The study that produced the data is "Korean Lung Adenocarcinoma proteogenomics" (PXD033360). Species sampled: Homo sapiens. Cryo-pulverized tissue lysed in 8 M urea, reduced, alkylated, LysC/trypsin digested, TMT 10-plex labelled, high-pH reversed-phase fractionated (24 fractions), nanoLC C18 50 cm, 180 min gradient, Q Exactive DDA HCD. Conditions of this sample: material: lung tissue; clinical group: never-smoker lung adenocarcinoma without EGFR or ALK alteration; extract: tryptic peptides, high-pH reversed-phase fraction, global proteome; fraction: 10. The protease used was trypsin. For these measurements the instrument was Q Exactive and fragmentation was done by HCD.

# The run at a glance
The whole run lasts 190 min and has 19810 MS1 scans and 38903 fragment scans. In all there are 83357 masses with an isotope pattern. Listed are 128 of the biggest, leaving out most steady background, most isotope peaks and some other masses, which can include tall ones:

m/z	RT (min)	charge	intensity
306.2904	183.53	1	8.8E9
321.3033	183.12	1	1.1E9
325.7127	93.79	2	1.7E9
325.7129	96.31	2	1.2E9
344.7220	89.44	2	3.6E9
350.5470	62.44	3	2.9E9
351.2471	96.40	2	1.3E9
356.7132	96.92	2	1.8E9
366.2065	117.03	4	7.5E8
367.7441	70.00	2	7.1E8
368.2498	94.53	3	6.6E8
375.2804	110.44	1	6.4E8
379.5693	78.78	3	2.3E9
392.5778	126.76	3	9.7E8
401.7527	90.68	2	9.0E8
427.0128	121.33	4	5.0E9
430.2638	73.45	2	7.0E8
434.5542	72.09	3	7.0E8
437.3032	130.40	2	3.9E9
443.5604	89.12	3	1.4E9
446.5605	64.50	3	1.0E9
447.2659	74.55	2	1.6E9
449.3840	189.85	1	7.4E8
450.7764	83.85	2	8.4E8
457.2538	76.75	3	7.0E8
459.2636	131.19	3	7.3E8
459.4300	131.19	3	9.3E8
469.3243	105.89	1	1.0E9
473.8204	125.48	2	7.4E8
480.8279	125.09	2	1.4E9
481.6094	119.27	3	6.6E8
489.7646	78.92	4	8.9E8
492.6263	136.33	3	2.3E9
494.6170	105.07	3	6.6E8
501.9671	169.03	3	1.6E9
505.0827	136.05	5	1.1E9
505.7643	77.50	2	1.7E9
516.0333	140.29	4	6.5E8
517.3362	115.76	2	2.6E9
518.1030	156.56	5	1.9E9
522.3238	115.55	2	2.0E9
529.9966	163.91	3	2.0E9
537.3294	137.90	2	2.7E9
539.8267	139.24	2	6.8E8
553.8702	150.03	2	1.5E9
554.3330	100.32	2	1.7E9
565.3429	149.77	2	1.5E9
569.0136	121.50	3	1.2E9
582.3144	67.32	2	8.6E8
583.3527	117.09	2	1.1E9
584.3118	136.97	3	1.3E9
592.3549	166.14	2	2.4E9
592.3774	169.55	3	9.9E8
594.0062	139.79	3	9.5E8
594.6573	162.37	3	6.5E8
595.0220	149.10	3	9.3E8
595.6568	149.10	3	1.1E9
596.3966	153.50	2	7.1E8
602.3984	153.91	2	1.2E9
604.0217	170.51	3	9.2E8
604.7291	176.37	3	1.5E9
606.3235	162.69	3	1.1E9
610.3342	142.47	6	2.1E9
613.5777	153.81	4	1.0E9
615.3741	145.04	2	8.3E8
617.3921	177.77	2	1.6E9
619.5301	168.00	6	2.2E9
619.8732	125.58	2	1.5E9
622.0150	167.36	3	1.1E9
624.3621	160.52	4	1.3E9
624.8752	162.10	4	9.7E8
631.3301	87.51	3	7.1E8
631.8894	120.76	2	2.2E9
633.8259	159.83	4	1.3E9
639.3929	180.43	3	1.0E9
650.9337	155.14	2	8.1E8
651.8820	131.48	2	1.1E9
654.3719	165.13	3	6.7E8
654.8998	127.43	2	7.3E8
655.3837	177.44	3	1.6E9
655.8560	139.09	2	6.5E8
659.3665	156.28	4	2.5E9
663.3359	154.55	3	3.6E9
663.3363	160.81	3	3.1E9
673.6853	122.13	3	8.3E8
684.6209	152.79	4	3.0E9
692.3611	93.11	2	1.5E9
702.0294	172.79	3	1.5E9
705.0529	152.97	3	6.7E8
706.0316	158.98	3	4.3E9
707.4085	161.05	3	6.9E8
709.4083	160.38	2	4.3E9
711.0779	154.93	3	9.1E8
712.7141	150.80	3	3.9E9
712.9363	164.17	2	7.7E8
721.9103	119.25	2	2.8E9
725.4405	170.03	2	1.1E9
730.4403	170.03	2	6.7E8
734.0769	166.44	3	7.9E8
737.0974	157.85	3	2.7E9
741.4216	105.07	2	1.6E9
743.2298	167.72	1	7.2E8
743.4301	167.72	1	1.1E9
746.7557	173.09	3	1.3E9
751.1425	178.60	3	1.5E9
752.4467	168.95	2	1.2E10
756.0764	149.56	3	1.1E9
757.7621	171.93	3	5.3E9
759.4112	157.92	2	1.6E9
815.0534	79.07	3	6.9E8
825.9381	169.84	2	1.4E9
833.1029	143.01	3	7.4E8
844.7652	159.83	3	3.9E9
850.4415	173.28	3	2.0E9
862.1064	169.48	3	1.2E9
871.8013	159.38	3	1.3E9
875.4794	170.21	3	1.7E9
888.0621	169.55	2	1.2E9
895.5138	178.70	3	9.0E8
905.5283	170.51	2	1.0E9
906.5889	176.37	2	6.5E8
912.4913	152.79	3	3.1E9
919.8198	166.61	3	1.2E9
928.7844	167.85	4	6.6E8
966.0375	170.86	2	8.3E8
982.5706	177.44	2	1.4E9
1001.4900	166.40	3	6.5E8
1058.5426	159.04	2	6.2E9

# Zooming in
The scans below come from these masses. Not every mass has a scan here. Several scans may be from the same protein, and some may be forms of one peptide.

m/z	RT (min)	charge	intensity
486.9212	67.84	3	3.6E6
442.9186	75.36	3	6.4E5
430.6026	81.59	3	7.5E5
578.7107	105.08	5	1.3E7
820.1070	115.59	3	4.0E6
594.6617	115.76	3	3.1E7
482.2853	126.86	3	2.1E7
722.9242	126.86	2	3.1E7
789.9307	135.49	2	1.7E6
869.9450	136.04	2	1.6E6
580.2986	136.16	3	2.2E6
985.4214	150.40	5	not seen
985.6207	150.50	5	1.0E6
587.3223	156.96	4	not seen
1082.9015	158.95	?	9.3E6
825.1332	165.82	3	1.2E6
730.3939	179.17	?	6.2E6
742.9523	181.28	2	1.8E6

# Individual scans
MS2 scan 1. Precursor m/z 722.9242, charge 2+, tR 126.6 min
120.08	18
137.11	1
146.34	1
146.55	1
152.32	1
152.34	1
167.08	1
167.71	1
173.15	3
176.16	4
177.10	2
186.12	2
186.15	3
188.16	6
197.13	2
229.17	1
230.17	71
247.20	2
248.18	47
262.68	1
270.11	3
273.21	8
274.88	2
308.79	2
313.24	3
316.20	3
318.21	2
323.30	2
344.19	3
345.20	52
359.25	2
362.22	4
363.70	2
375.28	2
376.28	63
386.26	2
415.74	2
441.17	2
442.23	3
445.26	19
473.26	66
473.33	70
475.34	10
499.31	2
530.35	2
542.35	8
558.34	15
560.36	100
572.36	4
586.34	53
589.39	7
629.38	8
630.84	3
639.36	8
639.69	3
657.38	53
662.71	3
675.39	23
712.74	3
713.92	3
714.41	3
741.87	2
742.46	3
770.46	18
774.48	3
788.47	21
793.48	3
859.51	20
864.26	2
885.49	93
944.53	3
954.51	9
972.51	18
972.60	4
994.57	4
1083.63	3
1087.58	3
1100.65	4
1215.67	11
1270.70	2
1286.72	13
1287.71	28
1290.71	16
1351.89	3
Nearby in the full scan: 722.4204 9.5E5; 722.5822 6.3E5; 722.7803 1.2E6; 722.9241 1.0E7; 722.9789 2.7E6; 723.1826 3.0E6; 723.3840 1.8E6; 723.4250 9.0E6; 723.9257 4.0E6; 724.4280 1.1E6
Assignments: 376.28 -> y1 +K(+229.16), 473.33 -> y2 +P, 560.36 -> y3 +S, 675.39 -> y4 +D, 788.47 -> y5 +L, 859.51 -> y6 +A, 1100.65 -> y8 +QL, 345.20 -> b1 +(+229.16)-D, 473.26 -> b2 +Q, 586.34 -> b3 +L, 657.38 -> b4 +A, 770.46 -> b5 +L, 885.49 -> b6 +D, 972.51 -> b7 +S, 359.25 -> y1-NH3, 542.35 -> y3-H2O, 1083.63 -> y8-NH3, 639.36 -> b4-H2O, 954.51 -> b7-H2O, 445.26 -> a2, 558.34 -> a3, 629.38 -> a4, 742.46 -> a5, 944.53 -> a7, 713.92 -> prec-H2O++, 714.41 -> prec-NH3++, 230.17 -> tag ion
Shortlist:
  (+229.16)-DQLALDSPK(+229.16) (confidence 0.99)
Protein: Large ribosomal subunit protein eL18 (RPL18, Q07020)

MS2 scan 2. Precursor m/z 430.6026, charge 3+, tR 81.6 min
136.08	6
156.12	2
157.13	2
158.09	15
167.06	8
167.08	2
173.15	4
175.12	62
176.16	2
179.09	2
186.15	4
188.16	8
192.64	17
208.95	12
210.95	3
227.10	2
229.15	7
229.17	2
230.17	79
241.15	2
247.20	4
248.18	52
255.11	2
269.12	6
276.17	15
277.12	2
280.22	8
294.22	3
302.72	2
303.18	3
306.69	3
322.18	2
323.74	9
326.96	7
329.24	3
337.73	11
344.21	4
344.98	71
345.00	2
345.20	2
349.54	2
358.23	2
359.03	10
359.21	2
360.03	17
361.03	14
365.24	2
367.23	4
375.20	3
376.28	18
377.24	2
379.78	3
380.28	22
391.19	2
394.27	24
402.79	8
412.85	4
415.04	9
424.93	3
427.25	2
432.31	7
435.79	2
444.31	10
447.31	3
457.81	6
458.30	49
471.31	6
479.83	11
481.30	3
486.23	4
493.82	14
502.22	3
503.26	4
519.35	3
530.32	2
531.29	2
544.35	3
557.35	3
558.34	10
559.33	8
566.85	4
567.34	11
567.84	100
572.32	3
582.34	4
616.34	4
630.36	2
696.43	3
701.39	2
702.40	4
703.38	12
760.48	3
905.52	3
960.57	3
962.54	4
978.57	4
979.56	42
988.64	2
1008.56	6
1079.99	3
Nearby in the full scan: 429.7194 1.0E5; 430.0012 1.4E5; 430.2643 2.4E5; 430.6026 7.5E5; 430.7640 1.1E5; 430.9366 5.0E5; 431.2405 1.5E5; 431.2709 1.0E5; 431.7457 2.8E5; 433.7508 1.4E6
Assignments: 175.12 -> y1 +R, 375.20 -> y3 +AE, 503.26 -> y4 +Q, 616.34 -> y5 +L, 703.38 -> y6 +S, 294.22 -> b1++ +(+229.16)-K(+229.16), 337.73 -> b2++ +S, 394.27 -> b3++ +L, 458.30 -> b4++ +Q, 493.82 -> b5++ +A, 558.34 -> b6++ +E, 158.09 -> y1-NH3, 486.23 -> y4-NH3, 424.93 -> prec-NH3+++, 230.17 -> tag ion
Shortlist:
  (+229.16)-K(+229.16)SLQAER (confidence 0.99)
Protein: Arginine--tRNA ligase, cytoplasmic (RARS1, P54136)

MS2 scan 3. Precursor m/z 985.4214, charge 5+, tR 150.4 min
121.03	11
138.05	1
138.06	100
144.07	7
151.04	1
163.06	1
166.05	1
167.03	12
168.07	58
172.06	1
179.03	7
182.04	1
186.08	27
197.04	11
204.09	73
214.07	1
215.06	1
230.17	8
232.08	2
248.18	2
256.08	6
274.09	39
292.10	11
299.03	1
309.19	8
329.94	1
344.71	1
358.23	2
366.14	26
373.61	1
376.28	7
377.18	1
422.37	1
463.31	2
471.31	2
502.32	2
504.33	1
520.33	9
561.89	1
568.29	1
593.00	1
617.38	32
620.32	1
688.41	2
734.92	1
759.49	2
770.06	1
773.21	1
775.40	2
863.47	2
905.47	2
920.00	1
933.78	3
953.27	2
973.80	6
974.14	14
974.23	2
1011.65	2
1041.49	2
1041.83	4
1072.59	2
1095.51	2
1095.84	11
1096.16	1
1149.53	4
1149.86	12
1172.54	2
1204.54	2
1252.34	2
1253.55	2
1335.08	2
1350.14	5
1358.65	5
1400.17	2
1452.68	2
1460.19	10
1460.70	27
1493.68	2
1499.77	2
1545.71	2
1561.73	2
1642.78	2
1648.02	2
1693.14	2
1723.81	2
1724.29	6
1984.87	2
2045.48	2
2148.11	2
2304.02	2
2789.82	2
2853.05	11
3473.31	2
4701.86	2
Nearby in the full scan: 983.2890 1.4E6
Assignments: 376.28 -> y1 +K(+229.16), 463.31 -> y2 +S, 520.33 -> y3 +G, 617.38 -> y4 +P, 309.19 -> y4++, 688.41 -> y5 +A, 344.71 -> y5++, 905.47 -> y7 +GC(+57.02), 502.32 -> y3-H2O, 138.06 -> HexNAc fragment, 144.07 -> HexNAc fragment, 168.07 -> HexNAc-2H2O, 186.08 -> HexNAc-H2O, 204.09 -> HexNAc, 274.09 -> NeuAc-H2O, 292.10 -> NeuAc, 366.14 -> HexHexNAc, 973.80 -> Y1+++, 1041.49 -> Y2+++, 1095.51 -> Y3+++, 1149.53 -> Y4+++, 1358.65 -> Y0++, 1460.19 -> Y1++, 1561.73 -> Y2++, 230.17 -> tag ion, 974.14 -> Y1+++ isotope, 1041.83 -> Y2+++ isotope, 1095.84 -> Y3+++ isotope, 1149.86 -> Y4+++ isotope, 1460.70 -> Y1++ isotope
Shortlist:
  (+229.16)-IN(+2204.77)HC(+57.02)RFDEFFSEGC(+57.02)APGSK(+229.16) via the M+2 peak (confidence 0.90)
Protein: Serotransferrin (TF, P02787)

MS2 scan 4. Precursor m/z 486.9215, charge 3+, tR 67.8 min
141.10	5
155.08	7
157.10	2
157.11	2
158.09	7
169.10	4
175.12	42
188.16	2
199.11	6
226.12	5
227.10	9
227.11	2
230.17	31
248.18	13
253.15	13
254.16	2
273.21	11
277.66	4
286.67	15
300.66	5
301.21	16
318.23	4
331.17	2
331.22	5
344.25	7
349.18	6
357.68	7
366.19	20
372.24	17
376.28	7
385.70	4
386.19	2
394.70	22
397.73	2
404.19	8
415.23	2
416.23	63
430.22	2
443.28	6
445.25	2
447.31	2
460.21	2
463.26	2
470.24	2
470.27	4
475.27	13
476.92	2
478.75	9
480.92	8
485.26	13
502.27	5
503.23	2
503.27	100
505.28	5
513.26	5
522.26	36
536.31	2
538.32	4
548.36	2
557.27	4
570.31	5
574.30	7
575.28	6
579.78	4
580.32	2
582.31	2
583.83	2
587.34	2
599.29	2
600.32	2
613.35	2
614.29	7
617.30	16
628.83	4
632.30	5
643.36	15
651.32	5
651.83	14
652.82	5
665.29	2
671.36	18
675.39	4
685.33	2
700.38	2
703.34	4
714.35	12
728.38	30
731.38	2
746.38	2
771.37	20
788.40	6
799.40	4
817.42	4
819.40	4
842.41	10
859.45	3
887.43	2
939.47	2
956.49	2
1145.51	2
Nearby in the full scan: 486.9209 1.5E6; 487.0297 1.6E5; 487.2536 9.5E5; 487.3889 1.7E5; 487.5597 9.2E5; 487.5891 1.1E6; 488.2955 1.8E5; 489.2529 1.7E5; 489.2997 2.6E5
Assignments: 175.12 -> y1 +R, 331.22 -> y2 +R, 505.28 -> y4 +SS, 253.15 -> y4++, 731.38 -> y6 +PE, 366.19 -> y6++, 788.40 -> y7 +G, 394.70 -> y7++, 859.45 -> y8 +A, 430.22 -> y8++, 956.49 -> y9 +P, 478.75 -> y9++, 522.26 -> y10++ +S, 579.78 -> y11++ +D, 301.21 -> b1 +(+229.16)-A, 416.23 -> b2 +D, 503.27 -> b3 +S, 600.32 -> b4 +P, 671.36 -> b5 +A, 728.38 -> b6 +G, 157.11 -> y1-H2O, 158.09 -> y1-NH3, 617.30 -> y5-NH3, 714.35 -> y6-NH3, 357.68 -> y6-NH3++, 771.37 -> y7-NH3, 385.70 -> y7-H2O++, 386.19 -> y7-NH3++, 842.41 -> y8-NH3, 939.47 -> y9-NH3, 470.24 -> y9-NH3++, 513.26 -> y10-H2O++, 485.26 -> b3-H2O, 582.31 -> b4-H2O, 273.21 -> a1, 475.27 -> a3, 643.36 -> a5, 700.38 -> a6, 480.92 -> prec-H2O+++, 141.10 -> int(PA-CO), 155.08 -> int(GP), 169.10 -> int(PA), 199.11 -> int(PE-CO), 226.12 -> int(PAG), 227.10 -> int(PE), 331.17 -> int(SSR), 460.21 -> int(ESSR), 557.27 -> int(PESSR), 230.17 -> tag ion
Shortlist:
  (+229.16)-ADSPAGPESSRR (confidence 0.99)
Protein: Centrosomal protein of 170 kDa protein B (CEP170B, Q9Y4F5)

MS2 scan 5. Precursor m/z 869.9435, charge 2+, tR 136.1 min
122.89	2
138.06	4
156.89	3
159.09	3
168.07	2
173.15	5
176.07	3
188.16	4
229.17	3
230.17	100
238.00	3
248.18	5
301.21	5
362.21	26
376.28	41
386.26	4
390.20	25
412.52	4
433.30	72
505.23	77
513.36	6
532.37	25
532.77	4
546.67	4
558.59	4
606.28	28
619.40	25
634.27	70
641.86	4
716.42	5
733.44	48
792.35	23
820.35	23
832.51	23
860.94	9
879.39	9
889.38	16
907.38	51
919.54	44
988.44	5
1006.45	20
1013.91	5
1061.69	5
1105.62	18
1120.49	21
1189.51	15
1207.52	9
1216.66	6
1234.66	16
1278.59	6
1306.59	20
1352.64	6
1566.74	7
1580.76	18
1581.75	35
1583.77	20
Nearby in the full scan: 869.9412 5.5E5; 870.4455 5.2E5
Assignments: 376.28 -> y1 +K(+229.16), 433.30 -> y2 +G, 532.37 -> y3 +V, 619.40 -> y4 +S, 733.44 -> y5 +N, 832.51 -> y6 +V, 919.54 -> y7 +S, 1105.62 -> y8 +W, 1234.66 -> y9 +E, 390.20 -> b1 +(+229.16)-C(+57.02), 505.23 -> b2 +D, 634.27 -> b3 +E, 820.35 -> b4 +W, 907.38 -> b5 +S, 1006.45 -> b6 +V, 1120.49 -> b7 +N, 1207.52 -> b8 +S, 1306.59 -> b9 +V, 716.42 -> y5-NH3, 889.38 -> b5-H2O, 988.44 -> b6-H2O, 1189.51 -> b8-H2O, 362.21 -> a1, 606.28 -> a3, 792.35 -> a4, 879.39 -> a5, 1278.59 -> a9, 860.94 -> prec-H2O++, 159.09 -> imm(W), 230.17 -> tag ion
Shortlist:
  (+229.16)-C(+57.02)DEWSVNSVGK(+229.16) (confidence 0.99)
Protein: Serotransferrin (TF, P02787)

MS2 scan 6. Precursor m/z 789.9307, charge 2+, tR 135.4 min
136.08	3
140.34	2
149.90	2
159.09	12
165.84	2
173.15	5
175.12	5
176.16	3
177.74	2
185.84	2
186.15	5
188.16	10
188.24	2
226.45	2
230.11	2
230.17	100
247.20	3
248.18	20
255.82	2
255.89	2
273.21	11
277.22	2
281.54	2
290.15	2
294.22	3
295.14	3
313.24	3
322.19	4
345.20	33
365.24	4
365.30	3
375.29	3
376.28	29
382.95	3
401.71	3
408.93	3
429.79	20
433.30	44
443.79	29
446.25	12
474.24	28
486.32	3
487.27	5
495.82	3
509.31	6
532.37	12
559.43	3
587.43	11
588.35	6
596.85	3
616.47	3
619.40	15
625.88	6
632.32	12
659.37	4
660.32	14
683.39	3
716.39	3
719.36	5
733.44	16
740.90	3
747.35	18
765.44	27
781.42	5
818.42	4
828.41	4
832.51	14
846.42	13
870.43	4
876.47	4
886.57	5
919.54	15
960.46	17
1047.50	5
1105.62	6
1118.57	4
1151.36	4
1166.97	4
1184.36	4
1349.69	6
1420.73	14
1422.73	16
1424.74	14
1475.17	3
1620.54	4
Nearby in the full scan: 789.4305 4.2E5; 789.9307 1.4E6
Compared with scan 5, this peptide measures about 160.03 Da lighter. Shared peaks include scan 5's y1, y2, y3, y4, y5, y6, y7 and y8. Shifted by that mass: scan 5's b2 to 345.20 (b1 here), b3 to 474.24 (b2 here), b4 to 660.32 (b3 here), b5 to 747.35 (b4 here), b6 to 846.42 (b5 here).
Assignments: 376.28 -> y1 +K(+229.16), 433.30 -> y2 +G, 532.37 -> y3 +V, 619.40 -> y4 +S, 733.44 -> y5 +N, 832.51 -> y6 +V, 919.54 -> y7 +S, 1105.62 -> y8 +W, 345.20 -> b1 +(+229.16)-D, 474.24 -> b2 +E, 660.32 -> b3 +W, 747.35 -> b4 +S, 846.42 -> b5 +V, 960.46 -> b6 +N, 1047.50 -> b7 +S, 828.41 -> b5-H2O, 446.25 -> a2, 632.32 -> a3, 719.36 -> a4, 818.42 -> a5, 781.42 -> prec-NH3++, 159.09 -> imm(W), 230.17 -> tag ion
Shortlist:
  (+229.16)-DEWSVNSVGK(+229.16) (confidence 0.99)
Protein: Serotransferrin (TF, P02787)

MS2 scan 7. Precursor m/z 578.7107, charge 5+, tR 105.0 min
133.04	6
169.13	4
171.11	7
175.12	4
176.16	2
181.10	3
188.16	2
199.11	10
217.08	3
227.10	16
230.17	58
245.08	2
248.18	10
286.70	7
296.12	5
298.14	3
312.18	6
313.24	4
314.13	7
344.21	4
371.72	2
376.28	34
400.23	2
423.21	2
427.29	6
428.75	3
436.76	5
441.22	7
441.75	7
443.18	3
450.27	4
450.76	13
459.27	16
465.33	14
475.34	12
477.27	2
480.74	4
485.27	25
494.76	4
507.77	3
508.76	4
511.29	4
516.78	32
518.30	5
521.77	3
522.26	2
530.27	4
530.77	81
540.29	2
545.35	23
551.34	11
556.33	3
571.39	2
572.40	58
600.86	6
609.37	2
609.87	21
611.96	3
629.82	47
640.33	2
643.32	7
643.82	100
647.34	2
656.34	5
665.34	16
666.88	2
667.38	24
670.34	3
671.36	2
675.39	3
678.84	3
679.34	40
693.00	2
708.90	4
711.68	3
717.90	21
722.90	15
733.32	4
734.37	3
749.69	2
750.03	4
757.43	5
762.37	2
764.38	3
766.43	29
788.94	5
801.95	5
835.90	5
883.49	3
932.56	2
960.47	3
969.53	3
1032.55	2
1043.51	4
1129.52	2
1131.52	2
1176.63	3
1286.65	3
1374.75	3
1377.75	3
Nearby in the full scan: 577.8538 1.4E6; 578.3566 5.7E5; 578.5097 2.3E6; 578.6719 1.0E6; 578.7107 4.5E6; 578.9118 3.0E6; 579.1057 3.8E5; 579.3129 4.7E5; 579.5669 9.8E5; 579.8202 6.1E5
Assignments: 376.28 -> y1 +K(+229.16), 475.34 -> y2 +V, 572.40 -> y3 +P, 286.70 -> y3++, 465.33 -> y4++ +K(+229.16), 545.35 -> y5++ +C(+57.02), 609.87 -> y6++ +E, 667.38 -> y7++ +D, 717.90 -> y8++ +T, 766.43 -> y9++ +P, 511.29 -> y9+++, 801.95 -> y10++ +A, 344.21 -> b1 +(+229.16)-N, 371.72 -> b4++ +LRE, 400.23 -> b5++ +G, 450.76 -> b6++ +T, 530.77 -> b7++ +C(+57.02), 1286.65 -> b9 +PE, 643.82 -> b9++, 679.34 -> b10++ +A, 835.90 -> b13++ +PTD, 600.86 -> y6-H2O++, 708.90 -> y8-H2O++, 757.43 -> y9-H2O++, 883.49 -> b6-NH3, 441.75 -> b6-H2O++, 1043.51 -> b7-NH3, 521.77 -> b7-H2O++, 522.26 -> b7-NH3++, 670.34 -> b10-H2O++, 171.11 -> int(PT-CO), 181.10 -> int(PT-H2O), 199.11 -> int(PT), 217.08 -> int(TD), 227.10 -> int(PE), 245.08 -> int(DE), 296.12 -> int(PTD-H2O), 298.14 -> int(PEA), 314.13 -> int(PTD), 443.18 -> int(PTDE), 518.30 -> int(C(+57.02)K(+229.16)), 647.34 -> int(EC(+57.02)K(+229.16)), 762.37 -> int(DEC(+57.02)K(+229.16)), 960.47 -> int(PTDEC(+57.02)K(+229.16)), 133.04 -> imm(C(cam)), 230.17 -> tag ion
Shortlist:
  (+229.16)-NLREGTC(+57.02)PEAPTDEC(+57.02)K(+229.16)PVK(+229.16) via the M+1 peak (confidence 0.99)
Protein: Serotransferrin (TF, P02787)

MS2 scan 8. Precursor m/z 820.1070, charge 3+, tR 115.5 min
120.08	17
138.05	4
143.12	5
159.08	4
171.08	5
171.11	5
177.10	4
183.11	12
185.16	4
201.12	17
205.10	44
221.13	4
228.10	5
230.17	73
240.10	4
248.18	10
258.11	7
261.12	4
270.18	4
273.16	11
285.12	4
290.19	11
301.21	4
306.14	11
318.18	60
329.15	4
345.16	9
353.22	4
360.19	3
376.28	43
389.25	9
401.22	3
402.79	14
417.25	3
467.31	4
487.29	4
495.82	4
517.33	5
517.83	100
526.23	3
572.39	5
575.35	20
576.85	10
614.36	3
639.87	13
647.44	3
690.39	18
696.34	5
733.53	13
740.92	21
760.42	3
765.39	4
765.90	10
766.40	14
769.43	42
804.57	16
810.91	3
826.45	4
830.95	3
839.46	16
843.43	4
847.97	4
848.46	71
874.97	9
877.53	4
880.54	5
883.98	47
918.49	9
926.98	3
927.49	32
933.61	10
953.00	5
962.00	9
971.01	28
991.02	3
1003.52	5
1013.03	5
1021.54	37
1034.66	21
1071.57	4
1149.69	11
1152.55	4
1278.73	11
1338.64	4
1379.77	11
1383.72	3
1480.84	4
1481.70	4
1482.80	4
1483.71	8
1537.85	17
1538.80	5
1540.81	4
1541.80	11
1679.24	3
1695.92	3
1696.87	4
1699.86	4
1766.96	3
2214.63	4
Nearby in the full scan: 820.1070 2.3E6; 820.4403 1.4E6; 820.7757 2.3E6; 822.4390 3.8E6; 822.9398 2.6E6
Assignments: 376.28 -> y1 +K(+229.16), 733.53 -> y2 +K(+229.16), 804.57 -> y3 +A, 402.79 -> y3++, 933.61 -> y4 +E, 467.31 -> y4++, 1034.66 -> y5 +T, 517.83 -> y5++, 1149.69 -> y6 +D, 575.35 -> y6++, 1278.73 -> y7 +E, 639.87 -> y7++, 1379.77 -> y8 +T, 690.39 -> y8++, 740.92 -> y9++ +T, 1537.85 -> y10 +G, 769.43 -> y10++, 1695.92 -> y12 +GT, 848.46 -> y12++, 1766.96 -> y13 +A, 883.98 -> y13++, 927.49 -> y14++ +S, 971.01 -> y15++ +S, 1021.54 -> y16++ +T, 205.10 -> b2 +FG, 318.18 -> b3 +I, 417.25 -> b4 +V, 760.42 -> y10-H2O++, 839.46 -> y12-H2O++, 874.97 -> y13-H2O++, 918.49 -> y14-H2O++, 962.00 -> y15-H2O++, 1013.03 -> y16-NH3++, 177.10 -> a2, 290.19 -> a3, 389.25 -> a4, 143.12 -> int(GI-CO), 159.08 -> int(SA), 171.11 -> int(GI), 183.11 -> int(VT-H2O), 201.12 -> int(VT), 270.18 -> int(GIV), 120.08 -> imm(F), 230.17 -> tag ion
Shortlist:
  FGIVTSSAGTGTTEDTEAK(+229.16)K(+229.16) (confidence 0.99)
Protein: SAP domain-containing ribonucleoprotein (SARNP, P82979)

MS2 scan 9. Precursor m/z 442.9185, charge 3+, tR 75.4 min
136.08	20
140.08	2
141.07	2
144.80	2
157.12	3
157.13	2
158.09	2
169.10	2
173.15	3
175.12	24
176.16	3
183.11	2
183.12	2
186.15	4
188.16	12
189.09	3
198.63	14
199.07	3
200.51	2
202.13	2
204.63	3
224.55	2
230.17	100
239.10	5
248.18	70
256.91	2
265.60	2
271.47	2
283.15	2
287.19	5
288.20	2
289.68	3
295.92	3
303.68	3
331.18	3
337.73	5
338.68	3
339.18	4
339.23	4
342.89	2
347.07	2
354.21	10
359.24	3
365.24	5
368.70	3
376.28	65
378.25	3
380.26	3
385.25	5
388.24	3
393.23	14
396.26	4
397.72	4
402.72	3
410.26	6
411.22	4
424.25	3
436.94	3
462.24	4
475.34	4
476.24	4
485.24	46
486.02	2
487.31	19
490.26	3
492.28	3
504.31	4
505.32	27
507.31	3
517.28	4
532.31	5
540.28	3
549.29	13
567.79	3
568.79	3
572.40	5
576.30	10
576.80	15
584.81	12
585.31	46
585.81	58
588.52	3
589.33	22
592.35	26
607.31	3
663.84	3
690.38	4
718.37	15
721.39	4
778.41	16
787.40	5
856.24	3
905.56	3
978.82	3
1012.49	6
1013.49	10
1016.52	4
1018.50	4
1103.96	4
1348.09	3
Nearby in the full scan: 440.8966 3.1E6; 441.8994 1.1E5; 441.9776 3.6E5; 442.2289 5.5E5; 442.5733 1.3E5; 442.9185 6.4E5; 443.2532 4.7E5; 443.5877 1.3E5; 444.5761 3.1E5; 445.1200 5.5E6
Assignments: 376.28 -> y1 +K(+229.16), 505.32 -> y2 +E, 592.35 -> y3 +S, 721.39 -> y4 +E, 778.41 -> y5 +G, 393.23 -> b1 +(+229.16)-Y, 303.68 -> b3++ +RG, 476.24 -> b6++ +ESE, 487.31 -> y2-H2O, 532.31 -> b2-NH3, 589.33 -> b3-NH3, 718.37 -> b4-NH3, 402.72 -> b5-H2O++, 365.24 -> a1, 136.08 -> imm(Y), 230.17 -> tag ion
Shortlist:
  (+229.16)-YRGESEK(+229.16) (confidence 0.95)
Protein: Katanin p60 ATPase-containing subunit A1 (KATNA1, O75449) (or a close relative)

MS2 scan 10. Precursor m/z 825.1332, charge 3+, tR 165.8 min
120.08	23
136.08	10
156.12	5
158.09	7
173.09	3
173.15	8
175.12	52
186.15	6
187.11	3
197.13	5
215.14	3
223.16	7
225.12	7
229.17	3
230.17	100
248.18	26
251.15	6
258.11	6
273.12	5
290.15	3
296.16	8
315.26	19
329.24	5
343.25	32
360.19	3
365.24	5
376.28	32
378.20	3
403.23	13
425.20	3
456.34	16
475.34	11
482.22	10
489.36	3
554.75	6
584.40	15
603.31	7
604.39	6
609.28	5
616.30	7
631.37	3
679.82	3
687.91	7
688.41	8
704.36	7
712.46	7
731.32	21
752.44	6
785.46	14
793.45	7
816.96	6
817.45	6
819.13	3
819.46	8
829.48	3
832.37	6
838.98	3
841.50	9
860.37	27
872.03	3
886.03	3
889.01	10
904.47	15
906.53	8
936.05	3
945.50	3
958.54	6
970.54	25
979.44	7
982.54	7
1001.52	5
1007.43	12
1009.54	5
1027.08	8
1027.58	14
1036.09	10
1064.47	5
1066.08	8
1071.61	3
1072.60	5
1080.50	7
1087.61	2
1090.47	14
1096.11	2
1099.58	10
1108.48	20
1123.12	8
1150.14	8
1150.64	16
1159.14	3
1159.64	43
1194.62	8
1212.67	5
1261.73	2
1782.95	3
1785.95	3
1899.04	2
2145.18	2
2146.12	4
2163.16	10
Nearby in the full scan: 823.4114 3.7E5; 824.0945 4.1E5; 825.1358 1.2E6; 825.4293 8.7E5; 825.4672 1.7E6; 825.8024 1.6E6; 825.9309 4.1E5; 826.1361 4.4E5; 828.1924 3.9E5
Assignments: 175.12 -> y1 +R, 290.15 -> y2 +D, 403.23 -> y3 +I, 603.31 -> y5 +AE, 704.36 -> y6 +T, 817.45 -> y7 +L, 904.47 -> y8 +S, 1261.73 -> y9 +K(+229.16), 631.37 -> y9++, 687.91 -> y10++ +I, 752.44 -> y11++ +E, 816.96 -> y12++ +E, 945.50 -> y14++ +QE, 1009.54 -> y15++ +Q, 1066.08 -> y16++ +L, 343.25 -> b1 +(+229.16)-L, 456.34 -> b2 +L, 584.40 -> b3 +Q, 712.46 -> b4 +Q, 841.50 -> b5 +E, 970.54 -> b6 +E, 1099.58 -> b7 +E, 1212.67 -> b8 +I, 785.46 -> b9++ +K(+229.16), 936.05 -> b12++ +SLT, 1036.09 -> b14++ +AE, 1150.14 -> b16++ +ID, 158.09 -> y1-NH3, 273.12 -> y2-NH3, 1027.08 -> b14-H2O++, 1027.58 -> b14-NH3++, 315.26 -> a1, 819.13 -> prec-H2O+++, 819.46 -> prec-NH3+++, 230.17 -> tag ion, 688.41 -> y10++ isotope, 1150.64 -> b16++ isotope
Shortlist:
  (+229.16)-LLQQEEEIK(+229.16)SLTAEIDR (confidence 0.99)
Protein: Arginine--tRNA ligase, cytoplasmic (RARS1, P54136)

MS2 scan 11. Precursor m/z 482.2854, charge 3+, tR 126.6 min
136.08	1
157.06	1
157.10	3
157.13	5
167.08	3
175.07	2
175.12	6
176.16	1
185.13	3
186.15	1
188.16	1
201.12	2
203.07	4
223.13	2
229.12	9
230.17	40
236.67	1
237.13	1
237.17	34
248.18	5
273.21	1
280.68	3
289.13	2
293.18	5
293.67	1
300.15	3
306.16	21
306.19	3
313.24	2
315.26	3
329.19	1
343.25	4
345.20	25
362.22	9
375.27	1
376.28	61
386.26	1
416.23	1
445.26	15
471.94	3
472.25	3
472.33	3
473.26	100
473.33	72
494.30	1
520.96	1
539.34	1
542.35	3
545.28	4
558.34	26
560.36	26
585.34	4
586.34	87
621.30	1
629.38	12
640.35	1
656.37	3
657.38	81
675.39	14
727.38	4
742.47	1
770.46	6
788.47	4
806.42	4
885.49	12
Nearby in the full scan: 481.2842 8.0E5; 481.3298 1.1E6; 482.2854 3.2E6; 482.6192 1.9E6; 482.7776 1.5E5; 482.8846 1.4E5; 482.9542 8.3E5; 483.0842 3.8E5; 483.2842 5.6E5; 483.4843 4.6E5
The same neutral mass as scan 1, in a different charge state and at about the same time. Recurring here: scan 1's b4, b5, b6, y1, y2, y3, y4 and y5.
Assignments: 376.28 -> y1 +K(+229.16), 473.33 -> y2 +P, 237.17 -> y2++, 560.36 -> y3 +S, 280.68 -> y3++, 675.39 -> y4 +D, 788.47 -> y5 +L, 345.20 -> b1 +(+229.16)-D, 473.26 -> b2 +Q, 586.34 -> b3 +L, 657.38 -> b4 +A, 770.46 -> b5 +L, 885.49 -> b6 +D, 542.35 -> y3-H2O, 329.19 -> y4-H2O++, 640.35 -> b4-NH3, 445.26 -> a2, 558.34 -> a3, 629.38 -> a4, 742.47 -> a5, 157.13 -> int(LA-CO), 175.07 -> int(DS-CO), 185.13 -> int(LA), 201.12 -> int(LD-CO), 203.07 -> int(DS), 229.12 -> int(LD), 300.15 -> int(ALD), 230.17 -> tag ion
Shortlist:
  (+229.16)-DQLALDSPK(+229.16) (confidence 0.99)
Protein: Large ribosomal subunit protein eL18 (RPL18, Q07020)

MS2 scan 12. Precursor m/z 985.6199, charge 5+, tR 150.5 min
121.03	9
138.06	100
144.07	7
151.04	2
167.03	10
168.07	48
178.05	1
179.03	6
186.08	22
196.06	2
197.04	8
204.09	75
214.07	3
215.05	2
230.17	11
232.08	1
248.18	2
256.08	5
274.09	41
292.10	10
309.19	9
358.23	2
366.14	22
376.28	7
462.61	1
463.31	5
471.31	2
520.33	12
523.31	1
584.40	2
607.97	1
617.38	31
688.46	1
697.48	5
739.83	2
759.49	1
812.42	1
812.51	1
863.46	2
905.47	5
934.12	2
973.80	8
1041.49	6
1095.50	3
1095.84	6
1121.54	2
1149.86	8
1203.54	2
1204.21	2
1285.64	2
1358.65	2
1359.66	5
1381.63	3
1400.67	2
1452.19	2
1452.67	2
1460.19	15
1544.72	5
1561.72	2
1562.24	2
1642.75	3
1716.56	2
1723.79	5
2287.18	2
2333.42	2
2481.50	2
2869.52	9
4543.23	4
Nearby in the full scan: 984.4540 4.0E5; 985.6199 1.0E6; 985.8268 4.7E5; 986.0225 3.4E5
Assignments: 376.28 -> y1 +K(+229.16), 463.31 -> y2 +S, 520.33 -> y3 +G, 617.38 -> y4 +P, 309.19 -> y4++, 905.47 -> y7 +GC(+57.02)A, 1121.54 -> y9 +SE, 1544.72 -> y12 +EFF, 138.06 -> HexNAc fragment, 144.07 -> HexNAc fragment, 168.07 -> HexNAc-2H2O, 186.08 -> HexNAc-H2O, 204.09 -> HexNAc, 274.09 -> NeuAc-H2O, 292.10 -> NeuAc, 366.14 -> HexHexNAc, 973.80 -> Y1+++, 1041.49 -> Y2+++, 1095.50 -> Y3+++, 1203.54 -> Y5+++, 1358.65 -> Y0++, 1460.19 -> Y1++, 1723.79 -> Y4++, 230.17 -> tag ion, 1095.84 -> Y3+++ isotope
Shortlist:
  (+229.16)-INHC(+57.02)RFDEFFSEGC(+57.02)APGSK(+229.16) carrying about 2206 Da of N-glycan of unsettled composition, taking the precursor as the M+2 isotope peak (confidence 0.90)
Protein: Serotransferrin (TF, P02787)

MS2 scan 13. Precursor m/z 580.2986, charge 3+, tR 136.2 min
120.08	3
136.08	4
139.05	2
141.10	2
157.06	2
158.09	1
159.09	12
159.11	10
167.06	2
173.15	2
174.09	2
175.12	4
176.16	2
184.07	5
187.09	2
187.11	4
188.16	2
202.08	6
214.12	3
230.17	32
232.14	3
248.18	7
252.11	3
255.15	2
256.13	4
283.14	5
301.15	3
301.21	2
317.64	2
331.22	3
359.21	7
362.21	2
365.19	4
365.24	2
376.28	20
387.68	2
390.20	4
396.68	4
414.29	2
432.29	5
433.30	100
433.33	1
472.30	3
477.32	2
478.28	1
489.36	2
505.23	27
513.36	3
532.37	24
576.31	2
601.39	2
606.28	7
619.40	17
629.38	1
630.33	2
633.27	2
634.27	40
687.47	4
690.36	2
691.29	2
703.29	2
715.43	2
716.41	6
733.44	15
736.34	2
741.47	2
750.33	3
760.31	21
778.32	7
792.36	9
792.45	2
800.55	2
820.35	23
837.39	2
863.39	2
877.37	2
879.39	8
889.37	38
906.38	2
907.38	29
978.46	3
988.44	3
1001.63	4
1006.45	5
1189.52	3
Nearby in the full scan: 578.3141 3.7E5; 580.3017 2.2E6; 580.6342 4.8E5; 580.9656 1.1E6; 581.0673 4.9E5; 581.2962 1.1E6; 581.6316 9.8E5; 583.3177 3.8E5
Same neutral mass as scan 5, in a different charge state and at about the same time. Shared peaks include that scan's b4, b5, b6, y1, y2, y3, y4 and y5.
Assignments: 376.28 -> y1 +K(+229.16), 433.30 -> y2 +G, 532.37 -> y3 +V, 619.40 -> y4 +S, 733.44 -> y5 +N, 390.20 -> b1 +(+229.16)-C(+57.02), 505.23 -> b2 +D, 634.27 -> b3 +E, 820.35 -> b4 +W, 907.38 -> b5 +S, 1006.45 -> b6 +V, 601.39 -> y4-H2O, 715.43 -> y5-H2O, 716.41 -> y5-NH3, 889.37 -> b5-H2O, 988.44 -> b6-H2O, 1189.52 -> b8-H2O, 362.21 -> a1, 606.28 -> a3, 792.36 -> a4, 879.39 -> a5, 978.46 -> a6, 159.11 -> int(SV-CO), 174.09 -> int(NS-CO), 184.07 -> int(NS-H2O), 187.11 -> int(SV), 202.08 -> int(NS), 214.12 -> int(VN), 283.14 -> int(SVN-H2O), 301.15 -> int(SVN), 159.09 -> imm(W), 230.17 -> tag ion
Shortlist:
  (+229.16)-C(+57.02)DEWSVNSVGK(+229.16) (confidence 0.99)
Protein: Serotransferrin (TF, P02787)

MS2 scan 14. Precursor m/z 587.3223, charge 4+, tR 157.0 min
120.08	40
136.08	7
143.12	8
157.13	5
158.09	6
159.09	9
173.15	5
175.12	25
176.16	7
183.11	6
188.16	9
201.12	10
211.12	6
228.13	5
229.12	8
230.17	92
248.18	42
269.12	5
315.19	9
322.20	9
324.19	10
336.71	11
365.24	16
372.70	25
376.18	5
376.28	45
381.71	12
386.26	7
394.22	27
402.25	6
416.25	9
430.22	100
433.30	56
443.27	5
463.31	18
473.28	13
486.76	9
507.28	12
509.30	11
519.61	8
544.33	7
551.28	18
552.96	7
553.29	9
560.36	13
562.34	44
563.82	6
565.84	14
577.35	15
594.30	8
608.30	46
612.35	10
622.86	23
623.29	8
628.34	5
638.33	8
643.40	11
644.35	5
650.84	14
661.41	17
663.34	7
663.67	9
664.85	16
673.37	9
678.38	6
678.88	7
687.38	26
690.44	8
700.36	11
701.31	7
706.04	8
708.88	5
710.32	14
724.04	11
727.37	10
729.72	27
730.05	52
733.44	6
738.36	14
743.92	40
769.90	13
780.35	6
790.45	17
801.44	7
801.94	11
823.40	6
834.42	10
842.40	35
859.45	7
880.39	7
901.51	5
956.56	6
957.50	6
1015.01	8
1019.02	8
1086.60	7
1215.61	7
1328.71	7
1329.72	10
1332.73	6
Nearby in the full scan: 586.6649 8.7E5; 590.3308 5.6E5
Assignments: 376.28 -> y1 +K(+229.16), 433.30 -> y2 +G, 562.34 -> y3 +E, 661.41 -> y4 +V, 790.45 -> y5 +E, 509.30 -> y7++ +AR, 565.84 -> y8++ +I, 622.86 -> y9++ +N, 687.38 -> y10++ +E, 743.92 -> y11++ +I, 801.44 -> y12++ +D, 416.25 -> b1 +(+229.16)-W, 315.19 -> b3++ +GR, 372.70 -> b4++ +D, 430.22 -> b5++ +D, 486.76 -> b6++ +I, 551.28 -> b7++ +E, 608.30 -> b8++ +N, 664.85 -> b9++ +I, 700.36 -> b10++ +A, 638.33 -> b14+++, 544.33 -> y3-H2O, 643.40 -> y4-H2O, 322.20 -> y4-H2O++, 678.38 -> y10-H2O++, 678.88 -> y10-NH3++, 612.35 -> b3-NH3, 727.37 -> b4-NH3, 842.40 -> b5-NH3, 769.90 -> b11-NH3++, 834.42 -> b12-NH3++, 201.12 -> int(DI-CO), 228.13 -> int(NI), 229.12 -> int(DI), 159.09 -> imm(W), 230.17 -> tag ion, 801.94 -> y12++ isotope
Shortlist:
  (+229.16)-WGRDDIENIAREVEGK(+229.16) via the M+1 peak (confidence 0.99)
Protein: SWI/SNF-related matrix-associated actin-dependent regulator of chromatin subfamily A member 5 (SMARCA5, O60264)

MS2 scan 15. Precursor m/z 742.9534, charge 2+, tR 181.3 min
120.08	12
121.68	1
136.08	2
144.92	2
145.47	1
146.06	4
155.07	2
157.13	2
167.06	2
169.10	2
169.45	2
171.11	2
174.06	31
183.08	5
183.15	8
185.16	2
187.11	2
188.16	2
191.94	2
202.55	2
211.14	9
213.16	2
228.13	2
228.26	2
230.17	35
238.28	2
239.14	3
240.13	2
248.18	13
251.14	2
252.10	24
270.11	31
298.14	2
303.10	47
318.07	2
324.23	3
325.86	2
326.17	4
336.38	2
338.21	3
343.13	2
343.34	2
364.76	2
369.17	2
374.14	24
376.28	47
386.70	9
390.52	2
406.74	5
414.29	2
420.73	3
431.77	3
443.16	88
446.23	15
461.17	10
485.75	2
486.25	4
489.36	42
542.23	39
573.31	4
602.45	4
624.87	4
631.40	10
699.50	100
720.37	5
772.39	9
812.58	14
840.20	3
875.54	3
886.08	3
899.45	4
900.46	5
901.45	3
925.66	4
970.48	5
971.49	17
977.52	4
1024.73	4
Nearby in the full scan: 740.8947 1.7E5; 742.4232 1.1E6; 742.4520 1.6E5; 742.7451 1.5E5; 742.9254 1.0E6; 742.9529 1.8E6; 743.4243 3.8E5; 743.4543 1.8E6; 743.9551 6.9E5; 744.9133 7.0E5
Assignments: 376.28 -> y1 +K(+229.16), 489.36 -> y2 +L, 602.45 -> y3 +I, 699.50 -> y4 +P, 812.58 -> y5 +L, 925.66 -> y6 +I, 1024.73 -> y7 +V, 174.06 -> b1 +(+42.01)-M, 303.10 -> b2 +E, 374.14 -> b3 +A, 461.17 -> b4 +S, 443.16 -> b4-H2O, 542.23 -> b5-H2O, 146.06 -> a1, 169.10 -> int(SV-H2O), 183.15 -> int(LP-CO), 185.16 -> int(VI-CO), 187.11 -> int(SV), 211.14 -> int(LP), 213.16 -> int(VI), 324.23 -> int(ILP), 230.17 -> tag ion
Shortlist:
  (+42.01)-MEASVILPILK(+229.16) (confidence 0.99)
Protein: SEC14 domain and spectrin repeat-containing protein 1 (SESTD1, Q86VW0)

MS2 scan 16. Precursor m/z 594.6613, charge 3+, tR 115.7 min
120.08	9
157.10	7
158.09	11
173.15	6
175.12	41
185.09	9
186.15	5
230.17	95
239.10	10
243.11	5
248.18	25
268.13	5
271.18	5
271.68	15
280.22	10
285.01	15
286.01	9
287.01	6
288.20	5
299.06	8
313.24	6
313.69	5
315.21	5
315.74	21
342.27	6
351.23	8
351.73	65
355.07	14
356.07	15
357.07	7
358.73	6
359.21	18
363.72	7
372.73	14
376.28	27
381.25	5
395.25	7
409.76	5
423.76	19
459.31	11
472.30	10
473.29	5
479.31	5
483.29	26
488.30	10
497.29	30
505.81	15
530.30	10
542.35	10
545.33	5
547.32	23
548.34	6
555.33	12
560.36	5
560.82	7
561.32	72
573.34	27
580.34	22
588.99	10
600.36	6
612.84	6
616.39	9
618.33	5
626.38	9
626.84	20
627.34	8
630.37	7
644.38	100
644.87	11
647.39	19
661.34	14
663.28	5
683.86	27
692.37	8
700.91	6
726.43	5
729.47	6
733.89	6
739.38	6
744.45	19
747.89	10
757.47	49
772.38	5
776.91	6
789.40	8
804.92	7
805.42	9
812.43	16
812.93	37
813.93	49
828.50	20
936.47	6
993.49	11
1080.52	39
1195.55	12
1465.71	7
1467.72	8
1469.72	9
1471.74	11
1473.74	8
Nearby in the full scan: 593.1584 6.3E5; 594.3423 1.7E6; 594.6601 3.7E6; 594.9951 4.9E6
Assignments: 175.12 -> y1 +R, 288.20 -> y2 +L, 530.30 -> y4 +NQ, 661.34 -> y5 +M, 789.40 -> y6 +Q, 936.47 -> y7 +F, 993.49 -> y8 +G, 1080.52 -> y9 +S, 1195.55 -> y10 +D, 351.73 -> b2++ +(+229.16)-K(+229.16)D, 395.25 -> b3++ +S, 423.76 -> b4++ +G, 497.29 -> b5++ +F, 561.32 -> b6++ +Q, 626.84 -> b7++ +M, 683.86 -> b8++ +N, 747.89 -> b9++ +Q, 158.09 -> y1-NH3, 271.18 -> y2-NH3, 772.38 -> y6-NH3, 828.50 -> b4-H2O, 618.33 -> b7-NH3++, 739.38 -> b9-NH3++, 588.99 -> prec-NH3+++, 120.08 -> imm(F), 230.17 -> tag ion
Shortlist:
  (+229.16)-K(+229.16)DSGFQMNQLR (confidence 0.99)
Protein: Serotransferrin (TF, P02787)

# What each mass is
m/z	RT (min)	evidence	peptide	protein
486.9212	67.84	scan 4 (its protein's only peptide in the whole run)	(+229.16)-ADSPAGPESSRR	CEP170B (rests on one peptide)
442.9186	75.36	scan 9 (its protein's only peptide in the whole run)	(+229.16)-YRGESEK(+229.16)	KATNA1 (or a close relative) (rests on one peptide)
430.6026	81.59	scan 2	(+229.16)-K(+229.16)SLQAER	RARS1
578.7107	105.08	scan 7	(+229.16)-NLREGTC(+57.02)PEAPTDEC(+57.02)K(+229.16)PVK(+229.16) via the M+1 peak	TF
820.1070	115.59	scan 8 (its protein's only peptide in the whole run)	FGIVTSSAGTGTTEDTEAK(+229.16)K(+229.16)	SARNP (rests on one peptide)
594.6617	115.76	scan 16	(+229.16)-K(+229.16)DSGFQMNQLR	TF
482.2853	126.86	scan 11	(+229.16)-DQLALDSPK(+229.16)	RPL18
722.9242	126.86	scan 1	(+229.16)-DQLALDSPK(+229.16)	RPL18
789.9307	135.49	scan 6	(+229.16)-DEWSVNSVGK(+229.16)	TF
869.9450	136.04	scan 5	(+229.16)-C(+57.02)DEWSVNSVGK(+229.16)	TF
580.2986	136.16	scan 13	(+229.16)-C(+57.02)DEWSVNSVGK(+229.16)	TF
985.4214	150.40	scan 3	(+229.16)-IN(+2204.77)HC(+57.02)RFDEFFSEGC(+57.02)APGSK(+229.16) via the M+2 peak	TF
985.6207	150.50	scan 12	(+229.16)-INHC(+57.02)RFDEFFSEGC(+57.02)APGSK(+229.16) carrying about 2206 Da of N-glycan of unsettled composition, taking the precursor as the M+2 isotope peak	TF
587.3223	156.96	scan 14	(+229.16)-WGRDDIENIAREVEGK(+229.16) via the M+1 peak	SMARCA5
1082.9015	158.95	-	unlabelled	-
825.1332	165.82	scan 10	(+229.16)-LLQQEEEIK(+229.16)SLTAEIDR	RARS1
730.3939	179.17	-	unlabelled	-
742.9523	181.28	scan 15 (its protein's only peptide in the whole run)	(+42.01)-MEASVILPILK(+229.16)	SESTD1 (rests on one peptide)

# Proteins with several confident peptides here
- Scans 2 and 10: 2 peptides of Arginine--tRNA ligase, cytoplasmic (RARS1, P54136). These scans cover residues 12-28 and 60-66 of its 660 residues.
- Scans 3, 5, 6, 7, 12, 13 and 16: 5 peptides of Serotransferrin (TF, P02787). These scans cover residues 122-132, 344-362, 374-384 and 490-508 of its 698 residues.